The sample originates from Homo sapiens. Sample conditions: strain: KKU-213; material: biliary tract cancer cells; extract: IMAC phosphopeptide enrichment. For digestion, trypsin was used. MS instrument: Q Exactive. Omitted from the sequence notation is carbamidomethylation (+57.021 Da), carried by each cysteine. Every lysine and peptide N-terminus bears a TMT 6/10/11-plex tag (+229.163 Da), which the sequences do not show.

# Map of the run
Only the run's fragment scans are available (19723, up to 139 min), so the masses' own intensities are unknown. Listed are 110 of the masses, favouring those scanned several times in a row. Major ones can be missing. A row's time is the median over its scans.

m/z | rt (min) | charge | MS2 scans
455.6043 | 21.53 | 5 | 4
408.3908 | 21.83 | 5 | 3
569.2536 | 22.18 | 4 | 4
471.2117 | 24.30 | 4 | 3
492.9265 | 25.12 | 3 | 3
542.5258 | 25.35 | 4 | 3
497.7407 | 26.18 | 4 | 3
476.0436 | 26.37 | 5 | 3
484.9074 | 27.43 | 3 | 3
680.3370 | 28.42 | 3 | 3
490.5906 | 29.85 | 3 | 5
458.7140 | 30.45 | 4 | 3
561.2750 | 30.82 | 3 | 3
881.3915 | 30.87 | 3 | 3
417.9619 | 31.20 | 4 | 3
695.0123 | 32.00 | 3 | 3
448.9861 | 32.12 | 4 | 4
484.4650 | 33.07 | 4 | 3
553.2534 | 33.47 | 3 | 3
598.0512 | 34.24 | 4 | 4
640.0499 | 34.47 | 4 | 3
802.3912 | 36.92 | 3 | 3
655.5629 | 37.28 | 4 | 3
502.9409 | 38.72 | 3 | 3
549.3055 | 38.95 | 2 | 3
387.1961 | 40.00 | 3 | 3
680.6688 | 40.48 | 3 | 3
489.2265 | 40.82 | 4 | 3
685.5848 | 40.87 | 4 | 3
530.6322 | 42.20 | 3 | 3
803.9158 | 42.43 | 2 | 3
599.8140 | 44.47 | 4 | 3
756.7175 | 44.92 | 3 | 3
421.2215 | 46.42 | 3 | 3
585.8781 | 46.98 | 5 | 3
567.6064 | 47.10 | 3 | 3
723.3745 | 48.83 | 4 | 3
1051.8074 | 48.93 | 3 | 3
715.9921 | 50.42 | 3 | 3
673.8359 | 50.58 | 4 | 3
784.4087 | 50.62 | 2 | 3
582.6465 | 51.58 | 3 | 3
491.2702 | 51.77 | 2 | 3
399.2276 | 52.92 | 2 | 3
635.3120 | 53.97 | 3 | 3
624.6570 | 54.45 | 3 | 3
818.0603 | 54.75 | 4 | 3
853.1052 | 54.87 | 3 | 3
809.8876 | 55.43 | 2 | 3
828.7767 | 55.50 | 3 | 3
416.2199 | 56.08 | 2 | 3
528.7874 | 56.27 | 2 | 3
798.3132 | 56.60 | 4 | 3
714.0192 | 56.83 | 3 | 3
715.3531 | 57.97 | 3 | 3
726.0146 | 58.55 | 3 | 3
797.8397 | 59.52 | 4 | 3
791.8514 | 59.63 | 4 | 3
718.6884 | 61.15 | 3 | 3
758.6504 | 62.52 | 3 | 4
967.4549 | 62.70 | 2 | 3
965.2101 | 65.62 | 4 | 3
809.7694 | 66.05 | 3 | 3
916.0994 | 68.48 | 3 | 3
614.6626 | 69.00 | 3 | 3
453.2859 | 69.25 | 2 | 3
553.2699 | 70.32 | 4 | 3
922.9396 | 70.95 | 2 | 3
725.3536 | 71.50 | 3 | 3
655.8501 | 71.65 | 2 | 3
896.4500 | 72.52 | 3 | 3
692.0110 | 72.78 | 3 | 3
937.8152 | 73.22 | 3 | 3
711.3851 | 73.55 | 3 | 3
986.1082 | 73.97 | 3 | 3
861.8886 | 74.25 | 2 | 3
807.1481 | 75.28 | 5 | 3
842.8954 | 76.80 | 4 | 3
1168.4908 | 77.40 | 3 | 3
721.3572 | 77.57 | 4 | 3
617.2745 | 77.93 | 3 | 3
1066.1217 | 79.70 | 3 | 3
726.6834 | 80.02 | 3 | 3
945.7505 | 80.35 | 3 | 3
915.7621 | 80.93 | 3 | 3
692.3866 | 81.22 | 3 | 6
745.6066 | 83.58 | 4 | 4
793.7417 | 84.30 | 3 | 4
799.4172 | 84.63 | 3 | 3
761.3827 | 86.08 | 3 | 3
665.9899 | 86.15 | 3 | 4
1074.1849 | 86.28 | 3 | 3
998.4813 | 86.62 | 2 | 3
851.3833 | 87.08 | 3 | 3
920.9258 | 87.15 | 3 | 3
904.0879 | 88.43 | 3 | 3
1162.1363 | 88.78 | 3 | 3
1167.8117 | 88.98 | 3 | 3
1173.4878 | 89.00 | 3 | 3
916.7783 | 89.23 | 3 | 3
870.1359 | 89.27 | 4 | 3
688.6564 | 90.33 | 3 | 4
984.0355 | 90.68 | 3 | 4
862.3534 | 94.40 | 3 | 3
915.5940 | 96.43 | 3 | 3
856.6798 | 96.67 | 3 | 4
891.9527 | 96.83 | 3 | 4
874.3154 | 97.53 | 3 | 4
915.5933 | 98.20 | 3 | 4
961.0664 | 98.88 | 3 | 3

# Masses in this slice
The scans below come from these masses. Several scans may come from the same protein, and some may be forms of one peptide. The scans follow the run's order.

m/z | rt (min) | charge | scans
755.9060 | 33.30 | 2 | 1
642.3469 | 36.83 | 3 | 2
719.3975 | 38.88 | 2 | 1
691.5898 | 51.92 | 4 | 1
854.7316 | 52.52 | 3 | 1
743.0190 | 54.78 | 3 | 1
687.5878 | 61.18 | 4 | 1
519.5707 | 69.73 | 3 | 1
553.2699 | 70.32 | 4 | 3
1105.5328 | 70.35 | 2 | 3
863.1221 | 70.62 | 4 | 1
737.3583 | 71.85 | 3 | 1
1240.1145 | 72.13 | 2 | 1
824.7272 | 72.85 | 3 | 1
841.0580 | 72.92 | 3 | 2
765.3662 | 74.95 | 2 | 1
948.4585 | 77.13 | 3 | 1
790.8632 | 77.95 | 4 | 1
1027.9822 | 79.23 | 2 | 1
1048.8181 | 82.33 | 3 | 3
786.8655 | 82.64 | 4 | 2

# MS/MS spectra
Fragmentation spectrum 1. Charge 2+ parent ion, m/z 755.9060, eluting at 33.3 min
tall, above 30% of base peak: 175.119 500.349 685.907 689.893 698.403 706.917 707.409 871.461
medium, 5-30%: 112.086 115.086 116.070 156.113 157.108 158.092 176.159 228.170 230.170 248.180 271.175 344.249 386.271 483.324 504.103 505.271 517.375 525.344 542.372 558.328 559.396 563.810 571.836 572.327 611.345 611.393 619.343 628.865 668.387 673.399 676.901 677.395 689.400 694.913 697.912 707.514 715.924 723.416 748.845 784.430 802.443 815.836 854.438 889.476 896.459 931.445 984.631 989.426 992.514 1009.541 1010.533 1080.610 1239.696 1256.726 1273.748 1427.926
Fragment assignments: y1 = 175.12, y7 = 673.40, y8 = 802.44, b1 = 386.27, b2 = 542.37, y1-H2O = 157.11, y1-NH3 = 158.09, y2-NH3 = 271.18, y8-H2O = 784.43, y9-H3PO4 = 871.46, b2-NH3 = 525.34, b3-H3PO4 = 611.39, p-H3PO4 2+ = 706.92, Imm-R-NH3 = 112.09, cleaved tag = 230.17
Call: RRS(+79.97)EAASGVLR (0.98)
From: Zinc finger protein 185 (ZNF185, O15231)

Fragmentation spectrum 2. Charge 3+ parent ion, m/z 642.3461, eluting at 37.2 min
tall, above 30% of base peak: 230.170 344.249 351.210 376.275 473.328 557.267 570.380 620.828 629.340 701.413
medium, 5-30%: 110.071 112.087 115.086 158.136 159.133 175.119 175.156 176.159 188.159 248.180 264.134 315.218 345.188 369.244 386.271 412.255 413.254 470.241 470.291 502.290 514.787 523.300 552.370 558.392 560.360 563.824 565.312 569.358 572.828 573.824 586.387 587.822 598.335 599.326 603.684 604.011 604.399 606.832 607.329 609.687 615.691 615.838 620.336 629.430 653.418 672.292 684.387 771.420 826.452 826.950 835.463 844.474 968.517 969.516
Fragment assignments: y1 = 376.28, y2 = 473.33, y3 = 570.38, b1 = 386.27, b3 = 586.39, b4 = 701.41, b4 2+ = 351.21, y3-H2O = 552.37, y4-H2O = 653.42, y8-H3PO4 2+ = 563.82, b2-NH3 = 470.29, b3-NH3 = 569.36, b4-NH3 = 684.39, b9-H3PO4 2+ = 629.34, a3 = 558.39, p-H3PO4 3+ = 609.69, Imm-R-NH3 = 112.09, cleaved tag = 230.17
Call: RTVN(+0.98)S(+79.97)TRETPPK (0.75) / something else (0.25)
From: Heterochromatin protein 1-binding protein 3 (HP1BP3, Q5SSJ5), if the peptide is right

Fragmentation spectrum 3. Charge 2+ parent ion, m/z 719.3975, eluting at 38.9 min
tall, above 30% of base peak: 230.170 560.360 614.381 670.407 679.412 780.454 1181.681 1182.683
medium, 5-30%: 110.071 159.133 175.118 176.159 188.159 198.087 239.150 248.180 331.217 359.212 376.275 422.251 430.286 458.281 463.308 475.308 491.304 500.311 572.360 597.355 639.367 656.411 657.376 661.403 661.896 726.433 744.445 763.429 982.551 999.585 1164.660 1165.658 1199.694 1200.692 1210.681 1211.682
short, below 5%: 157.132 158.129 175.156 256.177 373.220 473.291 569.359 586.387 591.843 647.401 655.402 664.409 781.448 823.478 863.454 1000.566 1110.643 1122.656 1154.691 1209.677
Fragment assignments: y1 = 376.28, y2 = 463.31, y3 = 560.36, b1 = 359.21, b2 = 458.28, b3 = 614.38, y5-H3PO4 = 726.43, y7-H3PO4 2+ = 491.30, b3-NH3 = 597.36, b5-H3PO4 = 780.45, a1 = 331.22, a2 = 430.29, a3 = 586.39, p-H3PO4 2+ = 670.41, cleaved tag = 230.17
Call: EVRPS(+79.97)PSK (0.99)
From: Protein Jumonji (JARID2, Q92833)

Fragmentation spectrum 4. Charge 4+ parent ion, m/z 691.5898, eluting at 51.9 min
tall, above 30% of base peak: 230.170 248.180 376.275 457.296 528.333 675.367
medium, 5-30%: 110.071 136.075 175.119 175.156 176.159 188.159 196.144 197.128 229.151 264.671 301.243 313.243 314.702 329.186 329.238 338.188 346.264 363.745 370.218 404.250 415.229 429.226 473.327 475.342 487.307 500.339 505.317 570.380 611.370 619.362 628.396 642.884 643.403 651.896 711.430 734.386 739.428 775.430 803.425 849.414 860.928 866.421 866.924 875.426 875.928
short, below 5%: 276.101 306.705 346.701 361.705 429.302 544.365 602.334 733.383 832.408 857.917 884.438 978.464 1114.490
Fragment assignments: y1 = 376.28, y2 = 505.32, y3 = 619.36, y4 = 734.39, y5 = 849.41, y6 = 978.46, b1 = 329.24, b2 = 457.30, b3 = 528.33, b4 = 675.37, b5 = 803.43, y2-H2O = 487.31, y3-NH3 = 602.33, y10-NH3 2+ = 832.41, y11-H3PO4 2+ = 875.43, b4-CH4SO = 611.37, b5-CH4SO = 739.43, b11-H2O 2+ = 884.44, a1 = 301.24, a2 = 429.30, a3 = 500.34, a5 = 775.43, M(+15.99)Q internal = 276.10, cleaved tag = 230.17, y11-H3PO4 2+ iso1 = 875.93
Call: VQAM(+15.99)QIS(+79.97)SEKEEDDNEK (0.55) / VQAM(+15.99)QISS(+79.97)EKEEDDNEK (0.45)
The doubt is over which residue is modified.
From: Protein CDV3 homolog (CDV3, Q9UKY7)

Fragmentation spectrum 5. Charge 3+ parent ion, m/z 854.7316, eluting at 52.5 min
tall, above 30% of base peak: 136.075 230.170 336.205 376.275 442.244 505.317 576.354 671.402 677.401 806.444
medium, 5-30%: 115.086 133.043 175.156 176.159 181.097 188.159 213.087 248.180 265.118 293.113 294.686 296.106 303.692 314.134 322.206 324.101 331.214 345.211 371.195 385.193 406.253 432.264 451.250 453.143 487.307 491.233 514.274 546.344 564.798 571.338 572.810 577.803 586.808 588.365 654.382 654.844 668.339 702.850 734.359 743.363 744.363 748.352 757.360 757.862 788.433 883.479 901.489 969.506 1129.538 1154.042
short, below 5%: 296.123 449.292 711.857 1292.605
Fragment assignments: y1 = 376.28, y2 = 505.32, y3 = 576.35, y4 = 677.40, y5 = 806.44, y6 = 969.51, y7 = 1129.54, y8 = 1292.61, b1 = 331.21, b2 = 432.26, b3 = 588.37, b3 2+ = 294.69, b4 2+ = 385.19, b6 2+ = 491.23, y2-H2O = 487.31, y5-H2O = 788.43, b3-NH3 = 571.34, b4-H3PO4 = 671.40, b4-H3PO4 2+ = 336.21, b6-H3PO4 = 883.48, b6-H3PO4 2+ = 442.24, b9-H3PO4 2+ = 586.81, b10-H3PO4 2+ = 668.34, b11-H3PO4 2+ = 748.35, PD internal = 213.09, TY internal = 265.12, YE internal = 293.11, YC-CO internal = 296.11, PDT-H2O internal = 296.12, PDT internal = 314.13, YC internal = 324.10, CYE internal = 453.14, Imm-C(cam) = 133.04, Imm-Y = 136.08, cleaved tag = 230.17
Call: TTRT(+79.97)PDTSTYCYETAEK (0.99)
From: Microtubule-associated protein 1B (MAP1B, P46821)

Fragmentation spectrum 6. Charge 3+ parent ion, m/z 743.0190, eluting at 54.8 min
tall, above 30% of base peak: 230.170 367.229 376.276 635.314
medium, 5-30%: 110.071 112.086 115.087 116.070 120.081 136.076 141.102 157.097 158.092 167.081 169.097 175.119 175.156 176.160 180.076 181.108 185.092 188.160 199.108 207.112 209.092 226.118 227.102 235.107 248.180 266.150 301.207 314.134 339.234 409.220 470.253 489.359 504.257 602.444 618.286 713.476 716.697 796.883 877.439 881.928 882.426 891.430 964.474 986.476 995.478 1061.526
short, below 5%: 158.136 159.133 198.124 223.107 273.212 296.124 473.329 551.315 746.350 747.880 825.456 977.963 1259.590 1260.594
Fragment assignments: y1 = 175.12, y3 = 409.22, y5 = 635.31, y7 = 877.44, y8 = 964.47, y9 = 1061.53, b1 = 367.23, b3 = 551.32, y1-NH3 = 158.09, y5-NH3 = 618.29, y6-H2O = 746.35, y11-H3PO4 = 1259.59, y15-H3PO4 2+ = 881.93, b6-H3PO4 2+ = 470.25, b11-H3PO4 2+ = 747.88, a1 = 339.23, EPS-H2O internal = 296.12, EPS internal = 314.13, PSYR internal = 504.26, Imm-H = 110.07, Imm-R-NH3 = 112.09, Imm-F = 120.08, Imm-Y = 136.08, cleaved tag = 230.17, y15-H3PO4 2+ iso1 = 882.43, y11-H3PO4 iso1 = 1260.59
Call: HPSYRS(+79.97)EPSLEPESFR (0.90) / HPS(+79.97)YRSEPSLEPESFR (0.05)
The doubt is over which residue is modified.
From: Palmitoyltransferase ZDHHC5 (ZDHHC5, Q9C0B5)

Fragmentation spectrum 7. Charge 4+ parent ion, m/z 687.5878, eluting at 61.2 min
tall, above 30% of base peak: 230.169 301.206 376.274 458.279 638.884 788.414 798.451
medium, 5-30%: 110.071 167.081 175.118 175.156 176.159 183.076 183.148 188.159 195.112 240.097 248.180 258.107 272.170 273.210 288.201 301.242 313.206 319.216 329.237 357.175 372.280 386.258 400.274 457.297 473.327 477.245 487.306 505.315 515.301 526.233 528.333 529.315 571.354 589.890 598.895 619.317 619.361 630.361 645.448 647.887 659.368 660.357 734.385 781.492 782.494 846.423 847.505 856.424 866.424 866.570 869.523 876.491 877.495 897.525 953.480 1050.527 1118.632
Fragment assignments: y1 = 376.27, y2 = 505.32, y3 = 619.36, y4 = 734.39, b1 = 329.24, b2 = 457.30, b3 = 528.33, b4 = 659.37, y2-H2O = 487.31, a1 = 301.24, cleaved tag = 230.17
Call: VQAMQIS(+79.97)SEKEEDDNEK (0.65) / VQAMQISS(+79.97)EKEEDDNEK (0.35)
The doubt is over which residue is modified.
From: Protein CDV3 homolog (CDV3, Q9UKY7)

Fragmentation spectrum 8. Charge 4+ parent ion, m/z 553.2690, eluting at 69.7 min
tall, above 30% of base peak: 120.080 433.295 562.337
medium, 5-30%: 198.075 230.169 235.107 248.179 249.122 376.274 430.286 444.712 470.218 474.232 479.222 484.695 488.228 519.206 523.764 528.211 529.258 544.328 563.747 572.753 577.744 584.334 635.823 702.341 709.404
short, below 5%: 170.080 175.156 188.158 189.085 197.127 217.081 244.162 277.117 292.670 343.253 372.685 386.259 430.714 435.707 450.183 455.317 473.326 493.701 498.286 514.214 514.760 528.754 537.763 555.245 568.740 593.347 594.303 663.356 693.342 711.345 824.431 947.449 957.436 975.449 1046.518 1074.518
Fragment assignments: y1 = 376.27, y2 = 433.30, y3 = 562.34, y4 = 709.40, y5 = 824.43, b5 2+ = 450.18, b6 2+ = 493.70, y3-H2O = 544.33, b2-NH3 = 498.29, b3-H3PO4 = 584.33, b3-H3PO4 2+ = 292.67, b4-H3PO4 2+ = 372.69, b6-H3PO4 2+ = 444.71, b6-H2O 2+ = 484.70, b7-H3PO4 = 975.45, b7-H3PO4 2+ = 488.23, b7-H2O 2+ = 528.21, b8-H3PO4 = 1074.52, b8-H3PO4 2+ = 537.76, b8-H2O 2+ = 577.74, b9-H3PO4 2+ = 594.30, b11-H3PO4 2+ = 702.34, TD-CO internal = 189.09, TD internal = 217.08, FE-CO internal = 249.12, FE internal = 277.12, Imm-F = 120.08, cleaved tag = 230.17
Call: RES(+79.97)CGSSVLTDFEGK (0.99)
From: Zinc finger protein 185 (ZNF185, O15231)

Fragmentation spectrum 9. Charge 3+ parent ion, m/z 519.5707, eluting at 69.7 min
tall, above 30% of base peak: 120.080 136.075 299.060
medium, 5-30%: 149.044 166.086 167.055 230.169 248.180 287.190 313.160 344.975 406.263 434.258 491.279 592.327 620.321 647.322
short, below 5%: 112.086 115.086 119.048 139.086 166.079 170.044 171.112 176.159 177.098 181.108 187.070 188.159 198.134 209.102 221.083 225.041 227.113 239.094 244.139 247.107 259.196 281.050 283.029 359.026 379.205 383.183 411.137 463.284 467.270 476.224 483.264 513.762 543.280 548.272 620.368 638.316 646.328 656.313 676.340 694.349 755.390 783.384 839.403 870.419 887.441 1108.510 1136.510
Fragment assignments: y1 = 166.09, b1 = 287.19, b2 = 434.26, b3 = 491.28, b4 = 620.32, b5 = 783.38, b6 = 870.42, b7 2+ = 513.76, y6-H3PO4 = 676.34, y7-H3PO4 = 839.40, b8-H3PO4 2+ = 548.27, b10-H3PO4 2+ = 647.32, a1 = 259.20, a2 = 406.26, a3 = 463.28, a4 = 592.33, a5 = 755.39, GE internal = 187.07, SR internal = 244.14, SRS(+79.97) internal = 411.14, Imm-R-NH3 = 112.09, Imm-F = 120.08, Imm-Y = 136.08, cleaved tag = 230.17
Call: GFGEYSRS(+79.97)PTF (0.95)
From: BRCA1-A complex subunit Abraxas 1 (ABRAXAS1, Q6UWZ7)

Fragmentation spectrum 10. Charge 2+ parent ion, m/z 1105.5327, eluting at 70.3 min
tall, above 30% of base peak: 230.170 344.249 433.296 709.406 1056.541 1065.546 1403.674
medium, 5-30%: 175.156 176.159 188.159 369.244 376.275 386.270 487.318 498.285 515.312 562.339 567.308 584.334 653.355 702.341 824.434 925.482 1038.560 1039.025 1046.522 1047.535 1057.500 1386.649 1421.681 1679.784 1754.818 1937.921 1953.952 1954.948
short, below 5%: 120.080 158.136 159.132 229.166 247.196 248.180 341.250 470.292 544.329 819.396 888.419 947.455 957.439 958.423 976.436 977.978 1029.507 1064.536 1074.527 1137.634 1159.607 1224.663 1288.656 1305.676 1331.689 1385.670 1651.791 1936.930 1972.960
The same neutral mass as scan 8, in a different charge state. A modification may sit on another residue here, which would move the fragments between the two sites. Shared peaks include scan 8's y1, y2, y3, y4 and y5.
Fragment assignments: y1 = 376.28, y2 = 433.30, y3 = 562.34, y4 = 709.41, y5 = 824.43, y6 = 925.48, y7 = 1038.56, y8 = 1137.63, y9 = 1224.66, b1 = 386.27, b2 = 515.31, b5 = 819.40, y3-H2O = 544.33, b2-NH3 = 498.29, b3-H2O = 584.33, b6-H3PO4 = 888.42, b8-H3PO4 = 1074.53, b10-H3PO4 = 1288.66, b11-H3PO4 = 1403.67, b11-H3PO4 2+ = 702.34, b13-H3PO4 = 1679.78, a2 = 487.32, p-H3PO4 2+ = 1056.54, Imm-F = 120.08, cleaved tag = 230.17
Call: RESCGS(+79.97)SVLTDFEGK (0.85) / RES(+79.97)CGSSVLTDFEGK (0.10)
The doubt is over which residue is modified.
From: Zinc finger protein 185 (ZNF185, O15231)

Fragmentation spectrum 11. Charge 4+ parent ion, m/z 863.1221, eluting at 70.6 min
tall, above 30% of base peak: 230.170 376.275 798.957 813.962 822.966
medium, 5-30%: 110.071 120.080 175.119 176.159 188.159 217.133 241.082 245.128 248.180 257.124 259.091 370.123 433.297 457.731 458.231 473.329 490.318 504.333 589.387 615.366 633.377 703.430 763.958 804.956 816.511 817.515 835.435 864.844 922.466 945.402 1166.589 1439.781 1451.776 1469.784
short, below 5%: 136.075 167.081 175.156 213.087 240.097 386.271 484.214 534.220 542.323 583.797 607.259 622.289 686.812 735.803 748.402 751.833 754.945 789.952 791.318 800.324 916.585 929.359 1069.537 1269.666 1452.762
Fragment assignments: y1 = 376.28, y2 = 504.33, y3 = 633.38, y4 = 748.40, y5 = 835.44, y6 = 922.47, y7 = 1069.54, y8 = 1166.59, y8 2+ = 583.80, b1 = 386.27, y3-H2O = 615.37, b3-H3PO4 = 542.32, b3-H2O = 622.29, b11-H3PO4 2+ = 735.80, b12-H3PO4 2+ = 800.32, b13-H3PO4 2+ = 864.84, b14-H3PO4 2+ = 929.36, PFSSD internal = 534.22, Imm-F = 120.08, cleaved tag = 230.17
Call: RSS(+79.97)TS(+79.97)GDTEEEEEEEVVPFSSDEQK with an M+1 precursor (0.20) / RS(+79.97)STS(+79.97)GDTEEEEEEEVVPFSSDEQK with an M+1 precursor (0.20) / RSS(+79.97)TSGDT(+79.97)EEEEEEEVVPFSSDEQK with an M+1 precursor (0.15) / RS(+79.97)STSGDT(+79.97)EEEEEEEVVPFSSDEQK with an M+1 precursor (0.10) / something else (0.35)
The doubt is over which residue is modified.
From: Zinc finger protein 185 (ZNF185, O15231), if the peptide is right

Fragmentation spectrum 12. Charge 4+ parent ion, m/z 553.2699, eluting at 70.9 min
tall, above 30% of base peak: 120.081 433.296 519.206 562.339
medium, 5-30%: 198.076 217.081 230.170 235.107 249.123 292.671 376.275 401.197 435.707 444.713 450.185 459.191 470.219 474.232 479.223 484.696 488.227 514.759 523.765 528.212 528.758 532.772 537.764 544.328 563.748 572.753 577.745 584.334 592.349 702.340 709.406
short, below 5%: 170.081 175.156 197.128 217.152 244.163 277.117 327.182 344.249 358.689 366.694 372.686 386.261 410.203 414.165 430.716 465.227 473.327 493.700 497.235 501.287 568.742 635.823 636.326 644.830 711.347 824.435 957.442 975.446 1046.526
Same neutral mass as scan 10, in a different charge state. A modification may sit on another residue here, which would move the fragments between the two sites. Shared peaks include scan 10's y1, y2, y3, y4 and y5.
Fragment assignments: y1 = 376.28, y2 = 433.30, y2 2+ = 217.15, y3 = 562.34, y4 = 709.41, y5 = 824.44, b5 2+ = 450.19, b6 2+ = 493.70, y3-H2O = 544.33, b3-H3PO4 = 584.33, b3-H3PO4 2+ = 292.67, b4-H3PO4 2+ = 372.69, b5-H3PO4 2+ = 401.20, b6-H3PO4 2+ = 444.71, b6-H2O 2+ = 484.70, b7-H3PO4 = 975.45, b7-H3PO4 2+ = 488.23, b7-H2O 2+ = 528.21, b8-H3PO4 2+ = 537.76, b8-H2O 2+ = 577.75, b10-H3PO4 2+ = 644.83, b11-H3PO4 2+ = 702.34, TD internal = 217.08, FE-CO internal = 249.12, FE internal = 277.12, Imm-F = 120.08, cleaved tag = 230.17
Call: RES(+79.97)CGSSVLTDFEGK (0.99)
From: Zinc finger protein 185 (ZNF185, O15231)

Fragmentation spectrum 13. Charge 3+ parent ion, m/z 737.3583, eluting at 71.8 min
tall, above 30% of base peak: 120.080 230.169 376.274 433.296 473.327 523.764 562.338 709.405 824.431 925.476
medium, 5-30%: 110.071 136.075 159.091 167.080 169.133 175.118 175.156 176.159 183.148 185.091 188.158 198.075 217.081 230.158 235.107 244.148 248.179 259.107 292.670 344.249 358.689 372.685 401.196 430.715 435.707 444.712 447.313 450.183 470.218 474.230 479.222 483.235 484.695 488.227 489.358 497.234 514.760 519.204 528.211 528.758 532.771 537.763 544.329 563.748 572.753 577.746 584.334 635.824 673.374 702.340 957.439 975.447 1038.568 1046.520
The same neutral mass as scan 10, in a different charge state. A modification may sit on another residue here, which would move the fragments between the two sites. The peaks in common include scan 10's y1, y2, y3, y4, y5, y6 and y7.
Fragment assignments: y1 = 376.27, y2 = 433.30, y3 = 562.34, y4 = 709.41, y5 = 824.43, y6 = 925.48, y7 = 1038.57, b5 2+ = 450.18, y3-H2O = 544.33, b3-H3PO4 = 584.33, b3-H3PO4 2+ = 292.67, b4-H3PO4 2+ = 372.69, b5-H3PO4 2+ = 401.20, b6-H3PO4 2+ = 444.71, b6-H2O 2+ = 484.70, b7-H3PO4 = 975.45, b7-H3PO4 2+ = 488.23, b7-H2O 2+ = 528.21, b8-H3PO4 2+ = 537.76, b8-H2O 2+ = 577.75, b11-H3PO4 2+ = 702.34, TD internal = 217.08, Imm-F = 120.08, cleaved tag = 230.17
Call: RES(+79.97)CGSSVLTDFEGK (0.99)
From: Zinc finger protein 185 (ZNF185, O15231)

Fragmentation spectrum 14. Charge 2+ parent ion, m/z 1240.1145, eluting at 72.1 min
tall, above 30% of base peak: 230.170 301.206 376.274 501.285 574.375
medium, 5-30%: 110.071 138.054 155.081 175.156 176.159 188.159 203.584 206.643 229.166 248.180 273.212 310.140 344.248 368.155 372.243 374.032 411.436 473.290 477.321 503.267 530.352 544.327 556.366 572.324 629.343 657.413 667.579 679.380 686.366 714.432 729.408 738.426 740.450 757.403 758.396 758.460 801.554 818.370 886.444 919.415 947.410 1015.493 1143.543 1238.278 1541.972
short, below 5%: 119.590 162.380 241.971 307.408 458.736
Fragment assignments: y1 = 376.27, y2 = 477.32, y3 = 574.38, b1 = 301.21, b2 = 372.24, b3 = 501.29, b4 = 572.32, b5 = 629.34, b6 = 686.37, b7 = 757.40, b8 = 886.44, b9 = 1015.49, b10 = 1143.54, y3-H2O = 556.37, y4-H3PO4 = 657.41, y5-H3PO4 = 758.46, a1 = 273.21, a2 = 344.25, a3 = 473.29, a4 = 544.33, a7 = 729.41, cleaved tag = 230.17
Call: AAEAGGAEEQYGFLTT(+79.97)PTK (0.98)
From: Microtubule-associated protein 1B (MAP1B, P46821)

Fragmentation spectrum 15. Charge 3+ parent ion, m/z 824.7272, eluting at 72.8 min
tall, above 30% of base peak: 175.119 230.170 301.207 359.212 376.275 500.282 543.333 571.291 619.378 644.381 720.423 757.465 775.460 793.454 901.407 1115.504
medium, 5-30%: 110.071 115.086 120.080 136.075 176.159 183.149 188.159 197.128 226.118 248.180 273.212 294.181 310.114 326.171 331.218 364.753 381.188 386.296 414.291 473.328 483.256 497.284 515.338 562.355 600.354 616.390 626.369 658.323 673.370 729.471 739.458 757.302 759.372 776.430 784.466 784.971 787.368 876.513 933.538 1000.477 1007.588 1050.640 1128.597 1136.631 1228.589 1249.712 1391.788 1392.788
Fragment assignments: y1 = 376.28, y2 = 562.36, y3 = 619.38, y4 = 720.42, y6 = 876.51, y7 = 933.54, b1 = 359.21, b3 = 571.29, a1 = 331.22, cleaved tag = 230.17
Call: EPN(+0.98)S(+79.97)ENVDISSGGGVTGWK (0.85) / something else (0.15)
From: Ras-related protein Rab-10 (RAB10, P61026)

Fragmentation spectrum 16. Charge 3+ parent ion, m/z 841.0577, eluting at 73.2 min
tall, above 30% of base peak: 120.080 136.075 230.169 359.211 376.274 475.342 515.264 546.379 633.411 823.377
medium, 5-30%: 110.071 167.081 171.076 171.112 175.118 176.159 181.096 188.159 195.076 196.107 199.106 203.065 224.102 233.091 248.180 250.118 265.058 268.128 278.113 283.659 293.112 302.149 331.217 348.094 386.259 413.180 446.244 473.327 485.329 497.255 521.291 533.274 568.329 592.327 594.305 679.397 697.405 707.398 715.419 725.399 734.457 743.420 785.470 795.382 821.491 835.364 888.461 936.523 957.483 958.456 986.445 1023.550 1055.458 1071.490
Fragment assignments: y1 = 376.27, y2 = 475.34, y3 = 546.38, y4 = 633.41, y5 = 734.46, y6 = 821.49, y7 = 936.52, y8 = 1023.55, b1 = 359.21, b2 = 446.24, b5 = 823.38, b6 = 986.45, b3-H3PO4 = 515.26, b5-H3PO4 = 725.40, b6-H3PO4 = 888.46, b7-H3PO4 = 1055.46, a1 = 331.22, a5 = 795.38, AV internal = 171.11, PT-H2O internal = 181.10, PT internal = 199.11, SD internal = 203.07, S(+79.97)P internal = 265.06, Imm-F = 120.08, Imm-Y = 136.08, cleaved tag = 230.17
Call: ESS(+79.97)PLYS(+79.97)PTFSDSTSAVK (0.90)
From: Microtubule-associated protein 1B (MAP1B, P46821)

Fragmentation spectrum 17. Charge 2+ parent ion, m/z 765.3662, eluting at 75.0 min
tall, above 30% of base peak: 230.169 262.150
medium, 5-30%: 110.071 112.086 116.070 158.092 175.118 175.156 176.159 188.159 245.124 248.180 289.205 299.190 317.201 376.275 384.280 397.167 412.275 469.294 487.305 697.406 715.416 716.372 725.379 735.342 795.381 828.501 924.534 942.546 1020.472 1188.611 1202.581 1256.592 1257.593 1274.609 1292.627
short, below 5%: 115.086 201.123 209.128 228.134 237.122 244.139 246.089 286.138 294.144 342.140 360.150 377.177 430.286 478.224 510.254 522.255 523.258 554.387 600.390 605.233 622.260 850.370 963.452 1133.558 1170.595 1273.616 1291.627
Fragment assignments: y1 = 175.12, y2 = 262.15, y3 = 377.18, y5 = 622.26, y6 = 735.34, y7 = 850.37, y8 = 963.45, y9 = 1020.47, y10 = 1133.56, b1 = 397.17, b2 = 510.25, b5 = 795.38, y1-NH3 = 158.09, y2-H2O = 244.14, y2-NH3 = 245.12, y3-NH3 = 360.15, y5-NH3 = 605.23, b2-H3PO4 = 412.28, b3-H3PO4 = 469.29, b5-H3PO4 = 697.41, b7-H3PO4 = 924.53, b9-H3PO4 = 1170.60, p-H3PO4 2+ = 716.37, IN internal = 228.13, NM internal = 246.09, GLD internal = 286.14, Imm-R-NH3 = 112.09, cleaved tag = 230.17
Call: S(+79.97)LGLDINMDSR (0.99)
From: Centromere protein N (CENPN, Q96H22)

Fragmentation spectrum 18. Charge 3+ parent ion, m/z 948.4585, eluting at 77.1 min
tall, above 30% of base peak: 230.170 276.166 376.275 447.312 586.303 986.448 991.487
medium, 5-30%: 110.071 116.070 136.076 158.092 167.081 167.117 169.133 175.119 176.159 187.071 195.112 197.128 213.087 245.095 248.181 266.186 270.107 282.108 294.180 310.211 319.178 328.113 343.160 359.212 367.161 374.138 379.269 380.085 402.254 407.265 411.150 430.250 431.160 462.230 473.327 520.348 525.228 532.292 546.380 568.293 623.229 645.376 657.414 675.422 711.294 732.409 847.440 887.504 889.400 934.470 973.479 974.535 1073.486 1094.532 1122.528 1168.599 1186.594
Fragment assignments: y1 = 376.28, y2 = 447.31, y3 = 546.38, y4 = 675.42, y6 = 887.50, b3 = 532.29, b4 = 645.38, b5 = 732.41, b6 = 847.44, b7 = 934.47, b8 = 991.49, b9 = 1122.53, y4-H2O = 657.41, y9-H3PO4 = 1168.60, b8-H2O = 973.48, a9 = 1094.53, IDN internal = 343.16, PDS(+79.97) internal = 380.09, cleaved tag = 230.17
Call: NSTLSDSGMIDNLPDS(+79.97)PDEVAK (0.90)
From: SH3 domain-binding protein 4 (SH3BP4, Q9P0V3)

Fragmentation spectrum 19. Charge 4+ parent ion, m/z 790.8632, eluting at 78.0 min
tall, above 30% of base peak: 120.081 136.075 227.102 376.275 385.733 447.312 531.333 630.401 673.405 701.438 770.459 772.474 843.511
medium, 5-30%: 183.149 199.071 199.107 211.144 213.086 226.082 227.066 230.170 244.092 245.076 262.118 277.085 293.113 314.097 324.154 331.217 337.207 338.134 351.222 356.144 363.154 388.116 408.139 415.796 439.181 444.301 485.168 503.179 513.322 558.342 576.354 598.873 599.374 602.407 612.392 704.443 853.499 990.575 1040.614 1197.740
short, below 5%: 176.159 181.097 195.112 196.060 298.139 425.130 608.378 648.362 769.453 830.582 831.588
Fragment assignments: y1 = 376.28, y2 = 447.31, y3 = 576.35, y4 = 673.41, y4 2+ = 337.21, y5 = 770.46, y5 2+ = 385.73, b1 = 331.22, b2 = 444.30, b3 = 531.33, b4 = 630.40, b5 = 701.44, b6 = 772.47, b7 = 843.51, b8 = 990.58, y3-H2O = 558.34, y6-CH4SO = 853.50, b3-H2O = 513.32, b4-H2O = 612.39, a4 = 602.41, PP internal = 195.11, EP-CO internal = 199.11, NE-H2O internal = 226.08, ED-H2O internal = 227.07, EP internal = 227.10, NE internal = 244.09, ED internal = 245.08, FN internal = 262.12, EM(+15.99) internal = 277.09, PEA internal = 298.14, PPE internal = 324.15, EPE-H2O internal = 338.13, EPE internal = 356.14, PEEM(+15.99) internal = 503.18, Imm-F = 120.08, cleaved tag = 230.17
Call: TLSVAAAFNEDEDS(+79.97)EPEEM(+15.99)PPEAK (0.99)
From: PEST proteolytic signal-containing nuclear protein (PCNP, Q8WW12)

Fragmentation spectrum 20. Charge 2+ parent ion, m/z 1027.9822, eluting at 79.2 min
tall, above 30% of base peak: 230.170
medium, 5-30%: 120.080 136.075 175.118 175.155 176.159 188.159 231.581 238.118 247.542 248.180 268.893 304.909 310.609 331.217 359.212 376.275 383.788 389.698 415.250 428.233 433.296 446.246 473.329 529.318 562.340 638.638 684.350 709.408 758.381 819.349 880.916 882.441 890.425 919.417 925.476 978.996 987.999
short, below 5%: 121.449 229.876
Fragment assignments: y1 = 376.28, y2 = 433.30, y3 = 562.34, y4 = 709.41, y6 = 925.48, b1 = 359.21, b2 = 446.25, b2-H2O = 428.23, b6-H3PO4 = 819.35, a1 = 331.22, Imm-F = 120.08, cleaved tag = 230.17
Call: ESCGS(+79.97)SVLTDFEGK with an M+1 precursor (0.50) / ESCGSS(+79.97)VLTDFEGK with an M+1 precursor (0.40) / ES(+79.97)CGSSVLTDFEGK with an M+1 precursor (0.05)
The doubt is over which residue is modified.
From: Zinc finger protein 185 (ZNF185, O15231)

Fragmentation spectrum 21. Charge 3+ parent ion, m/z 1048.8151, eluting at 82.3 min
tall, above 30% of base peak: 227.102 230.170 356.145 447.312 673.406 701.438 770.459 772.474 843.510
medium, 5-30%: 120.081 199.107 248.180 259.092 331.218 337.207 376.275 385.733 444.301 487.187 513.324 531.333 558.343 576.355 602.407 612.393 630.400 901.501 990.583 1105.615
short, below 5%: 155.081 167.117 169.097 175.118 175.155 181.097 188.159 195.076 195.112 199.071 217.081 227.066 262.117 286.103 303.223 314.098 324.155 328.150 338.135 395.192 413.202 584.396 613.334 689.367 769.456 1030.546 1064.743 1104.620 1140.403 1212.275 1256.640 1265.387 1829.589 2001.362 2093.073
Relative to scan 19, this peptide measures about 16.00 Da lighter. Recurring here: scan 19's b8, y1, y2, y3, y4, y4 2+, y5 and y5 2+.
Fragment assignments: y1 = 376.28, y2 = 447.31, y3 = 576.36, y4 = 673.41, y4 2+ = 337.21, y5 = 770.46, y5 2+ = 385.73, y6 = 901.50, y7 = 1030.55, y9 = 1256.64, b1 = 331.22, b2 = 444.30, b3 = 531.33, b4 = 630.40, b5 = 701.44, b6 = 772.47, b7 = 843.51, b8 = 990.58, b9 = 1104.62, y3-H2O = 558.34, b3-H2O = 513.32, b4-H2O = 612.39, a1 = 303.22, a4 = 602.41, PP-CO internal = 167.12, PP internal = 195.11, EP-CO internal = 199.11, EP internal = 227.10, EE internal = 259.09, FN internal = 262.12, PPE internal = 324.16, EPE-H2O internal = 338.14, EPE internal = 356.15, PPEA internal = 395.19, PEEM internal = 487.19, Imm-F = 120.08, cleaved tag = 230.17, b9 iso1 = 1105.62
Call: TLSVAAAFNEDEDS(+79.97)EPEEMPPEAK (0.99)
From: PEST proteolytic signal-containing nuclear protein (PCNP, Q8WW12)

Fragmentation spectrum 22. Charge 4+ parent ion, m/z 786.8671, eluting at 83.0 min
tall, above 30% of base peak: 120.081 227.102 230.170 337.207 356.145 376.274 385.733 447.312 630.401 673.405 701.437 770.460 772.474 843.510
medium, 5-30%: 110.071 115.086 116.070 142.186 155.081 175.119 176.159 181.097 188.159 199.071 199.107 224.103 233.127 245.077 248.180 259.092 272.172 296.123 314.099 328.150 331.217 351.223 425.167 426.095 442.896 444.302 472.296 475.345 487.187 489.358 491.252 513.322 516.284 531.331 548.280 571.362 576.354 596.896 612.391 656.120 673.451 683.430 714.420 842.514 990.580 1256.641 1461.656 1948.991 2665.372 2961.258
The same neutral mass as scan 21, in a different charge state. Shared peaks include that scan's y1, y2, y3, y4, y4 2+, y5, y5 2+ and y9.
Fragment assignments: y1 = 376.27, y2 = 447.31, y3 = 576.35, y4 = 673.41, y4 2+ = 337.21, y5 = 770.46, y5 2+ = 385.73, y9 = 1256.64, b1 = 331.22, b2 = 444.30, b3 = 531.33, b4 = 630.40, b5 = 701.44, b6 = 772.47, b7 = 843.51, b8 = 990.58, b3-H2O = 513.32, b4-H2O = 612.39, b5-H2O = 683.43, EP-CO internal = 199.11, EP internal = 227.10, ED internal = 245.08, EE internal = 259.09, EPE internal = 356.15, PEEM internal = 487.19, Imm-F = 120.08, cleaved tag = 230.17
Call: TLSVAAAFNEDEDS(+79.97)EPEEMPPEAK (0.99)
From: PEST proteolytic signal-containing nuclear protein (PCNP, Q8WW12)

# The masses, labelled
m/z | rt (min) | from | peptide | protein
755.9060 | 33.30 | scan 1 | RRS(+79.97)EAASGVLR | ZNF185
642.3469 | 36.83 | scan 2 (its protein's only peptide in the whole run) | RTVN(+0.98)S(+79.97)TRETPPK (uncertain) | HP1BP3, if the peptide is right (rests on one peptide)
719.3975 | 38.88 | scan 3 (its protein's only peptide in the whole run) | EVRPS(+79.97)PSK | JARID2 (rests on one peptide)
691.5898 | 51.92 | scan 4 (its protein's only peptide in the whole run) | VQAM(+15.99)QIS(+79.97)SEKEEDDNEK (site uncertain) | CDV3 (rests on one peptide)
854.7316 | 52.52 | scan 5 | TTRT(+79.97)PDTSTYCYETAEK | MAP1B
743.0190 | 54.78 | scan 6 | HPSYRS(+79.97)EPSLEPESFR (site uncertain) | ZDHHC5
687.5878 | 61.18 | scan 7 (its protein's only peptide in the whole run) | VQAMQIS(+79.97)SEKEEDDNEK (site uncertain) | CDV3 (rests on one peptide)
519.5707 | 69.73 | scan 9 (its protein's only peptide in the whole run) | GFGEYSRS(+79.97)PTF | ABRAXAS1 (rests on one peptide)
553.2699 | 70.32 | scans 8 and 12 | RES(+79.97)CGSSVLTDFEGK | ZNF185
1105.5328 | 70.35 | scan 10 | RESCGS(+79.97)SVLTDFEGK (site uncertain) | ZNF185
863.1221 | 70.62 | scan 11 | RSS(+79.97)TS(+79.97)GDTEEEEEEEVVPFSSDEQK with an M+1 precursor (only a guess) | ZNF185, if the peptide is right
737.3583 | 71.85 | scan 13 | RES(+79.97)CGSSVLTDFEGK | ZNF185
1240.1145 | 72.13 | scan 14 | AAEAGGAEEQYGFLTT(+79.97)PTK | MAP1B
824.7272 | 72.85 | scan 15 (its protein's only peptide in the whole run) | EPN(+0.98)S(+79.97)ENVDISSGGGVTGWK | RAB10 (rests on one peptide)
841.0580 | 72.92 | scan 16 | ESS(+79.97)PLYS(+79.97)PTFSDSTSAVK | MAP1B
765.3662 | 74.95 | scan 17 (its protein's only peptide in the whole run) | S(+79.97)LGLDINMDSR | CENPN (rests on one peptide)
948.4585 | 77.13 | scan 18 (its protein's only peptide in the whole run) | NSTLSDSGMIDNLPDS(+79.97)PDEVAK | SH3BP4 (rests on one peptide)
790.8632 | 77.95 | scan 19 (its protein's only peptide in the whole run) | TLSVAAAFNEDEDS(+79.97)EPEEM(+15.99)PPEAK | PCNP (rests on one peptide)
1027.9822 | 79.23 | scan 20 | ESCGS(+79.97)SVLTDFEGK with an M+1 precursor (site uncertain) | ZNF185
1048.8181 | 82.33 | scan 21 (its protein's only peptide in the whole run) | TLSVAAAFNEDEDS(+79.97)EPEEMPPEAK | PCNP (rests on one peptide)
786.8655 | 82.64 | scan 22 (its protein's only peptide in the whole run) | TLSVAAAFNEDEDS(+79.97)EPEEMPPEAK | PCNP (rests on one peptide)

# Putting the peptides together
- Scans 1, 8, 10, 12, 13 and 20: 3 peptides of Zinc finger protein 185 (ZNF185, O15231). These scans cover residues 176-186 and 463-477 of its 689 residues. Scan 11 may belong here too.
- Scans 5, 14 and 16: 3 peptides of Microtubule-associated protein 1B (MAP1B, P46821). These scans cover residues 1052-1070, 1791-1808 and 2031-2047 of its 2468 residues.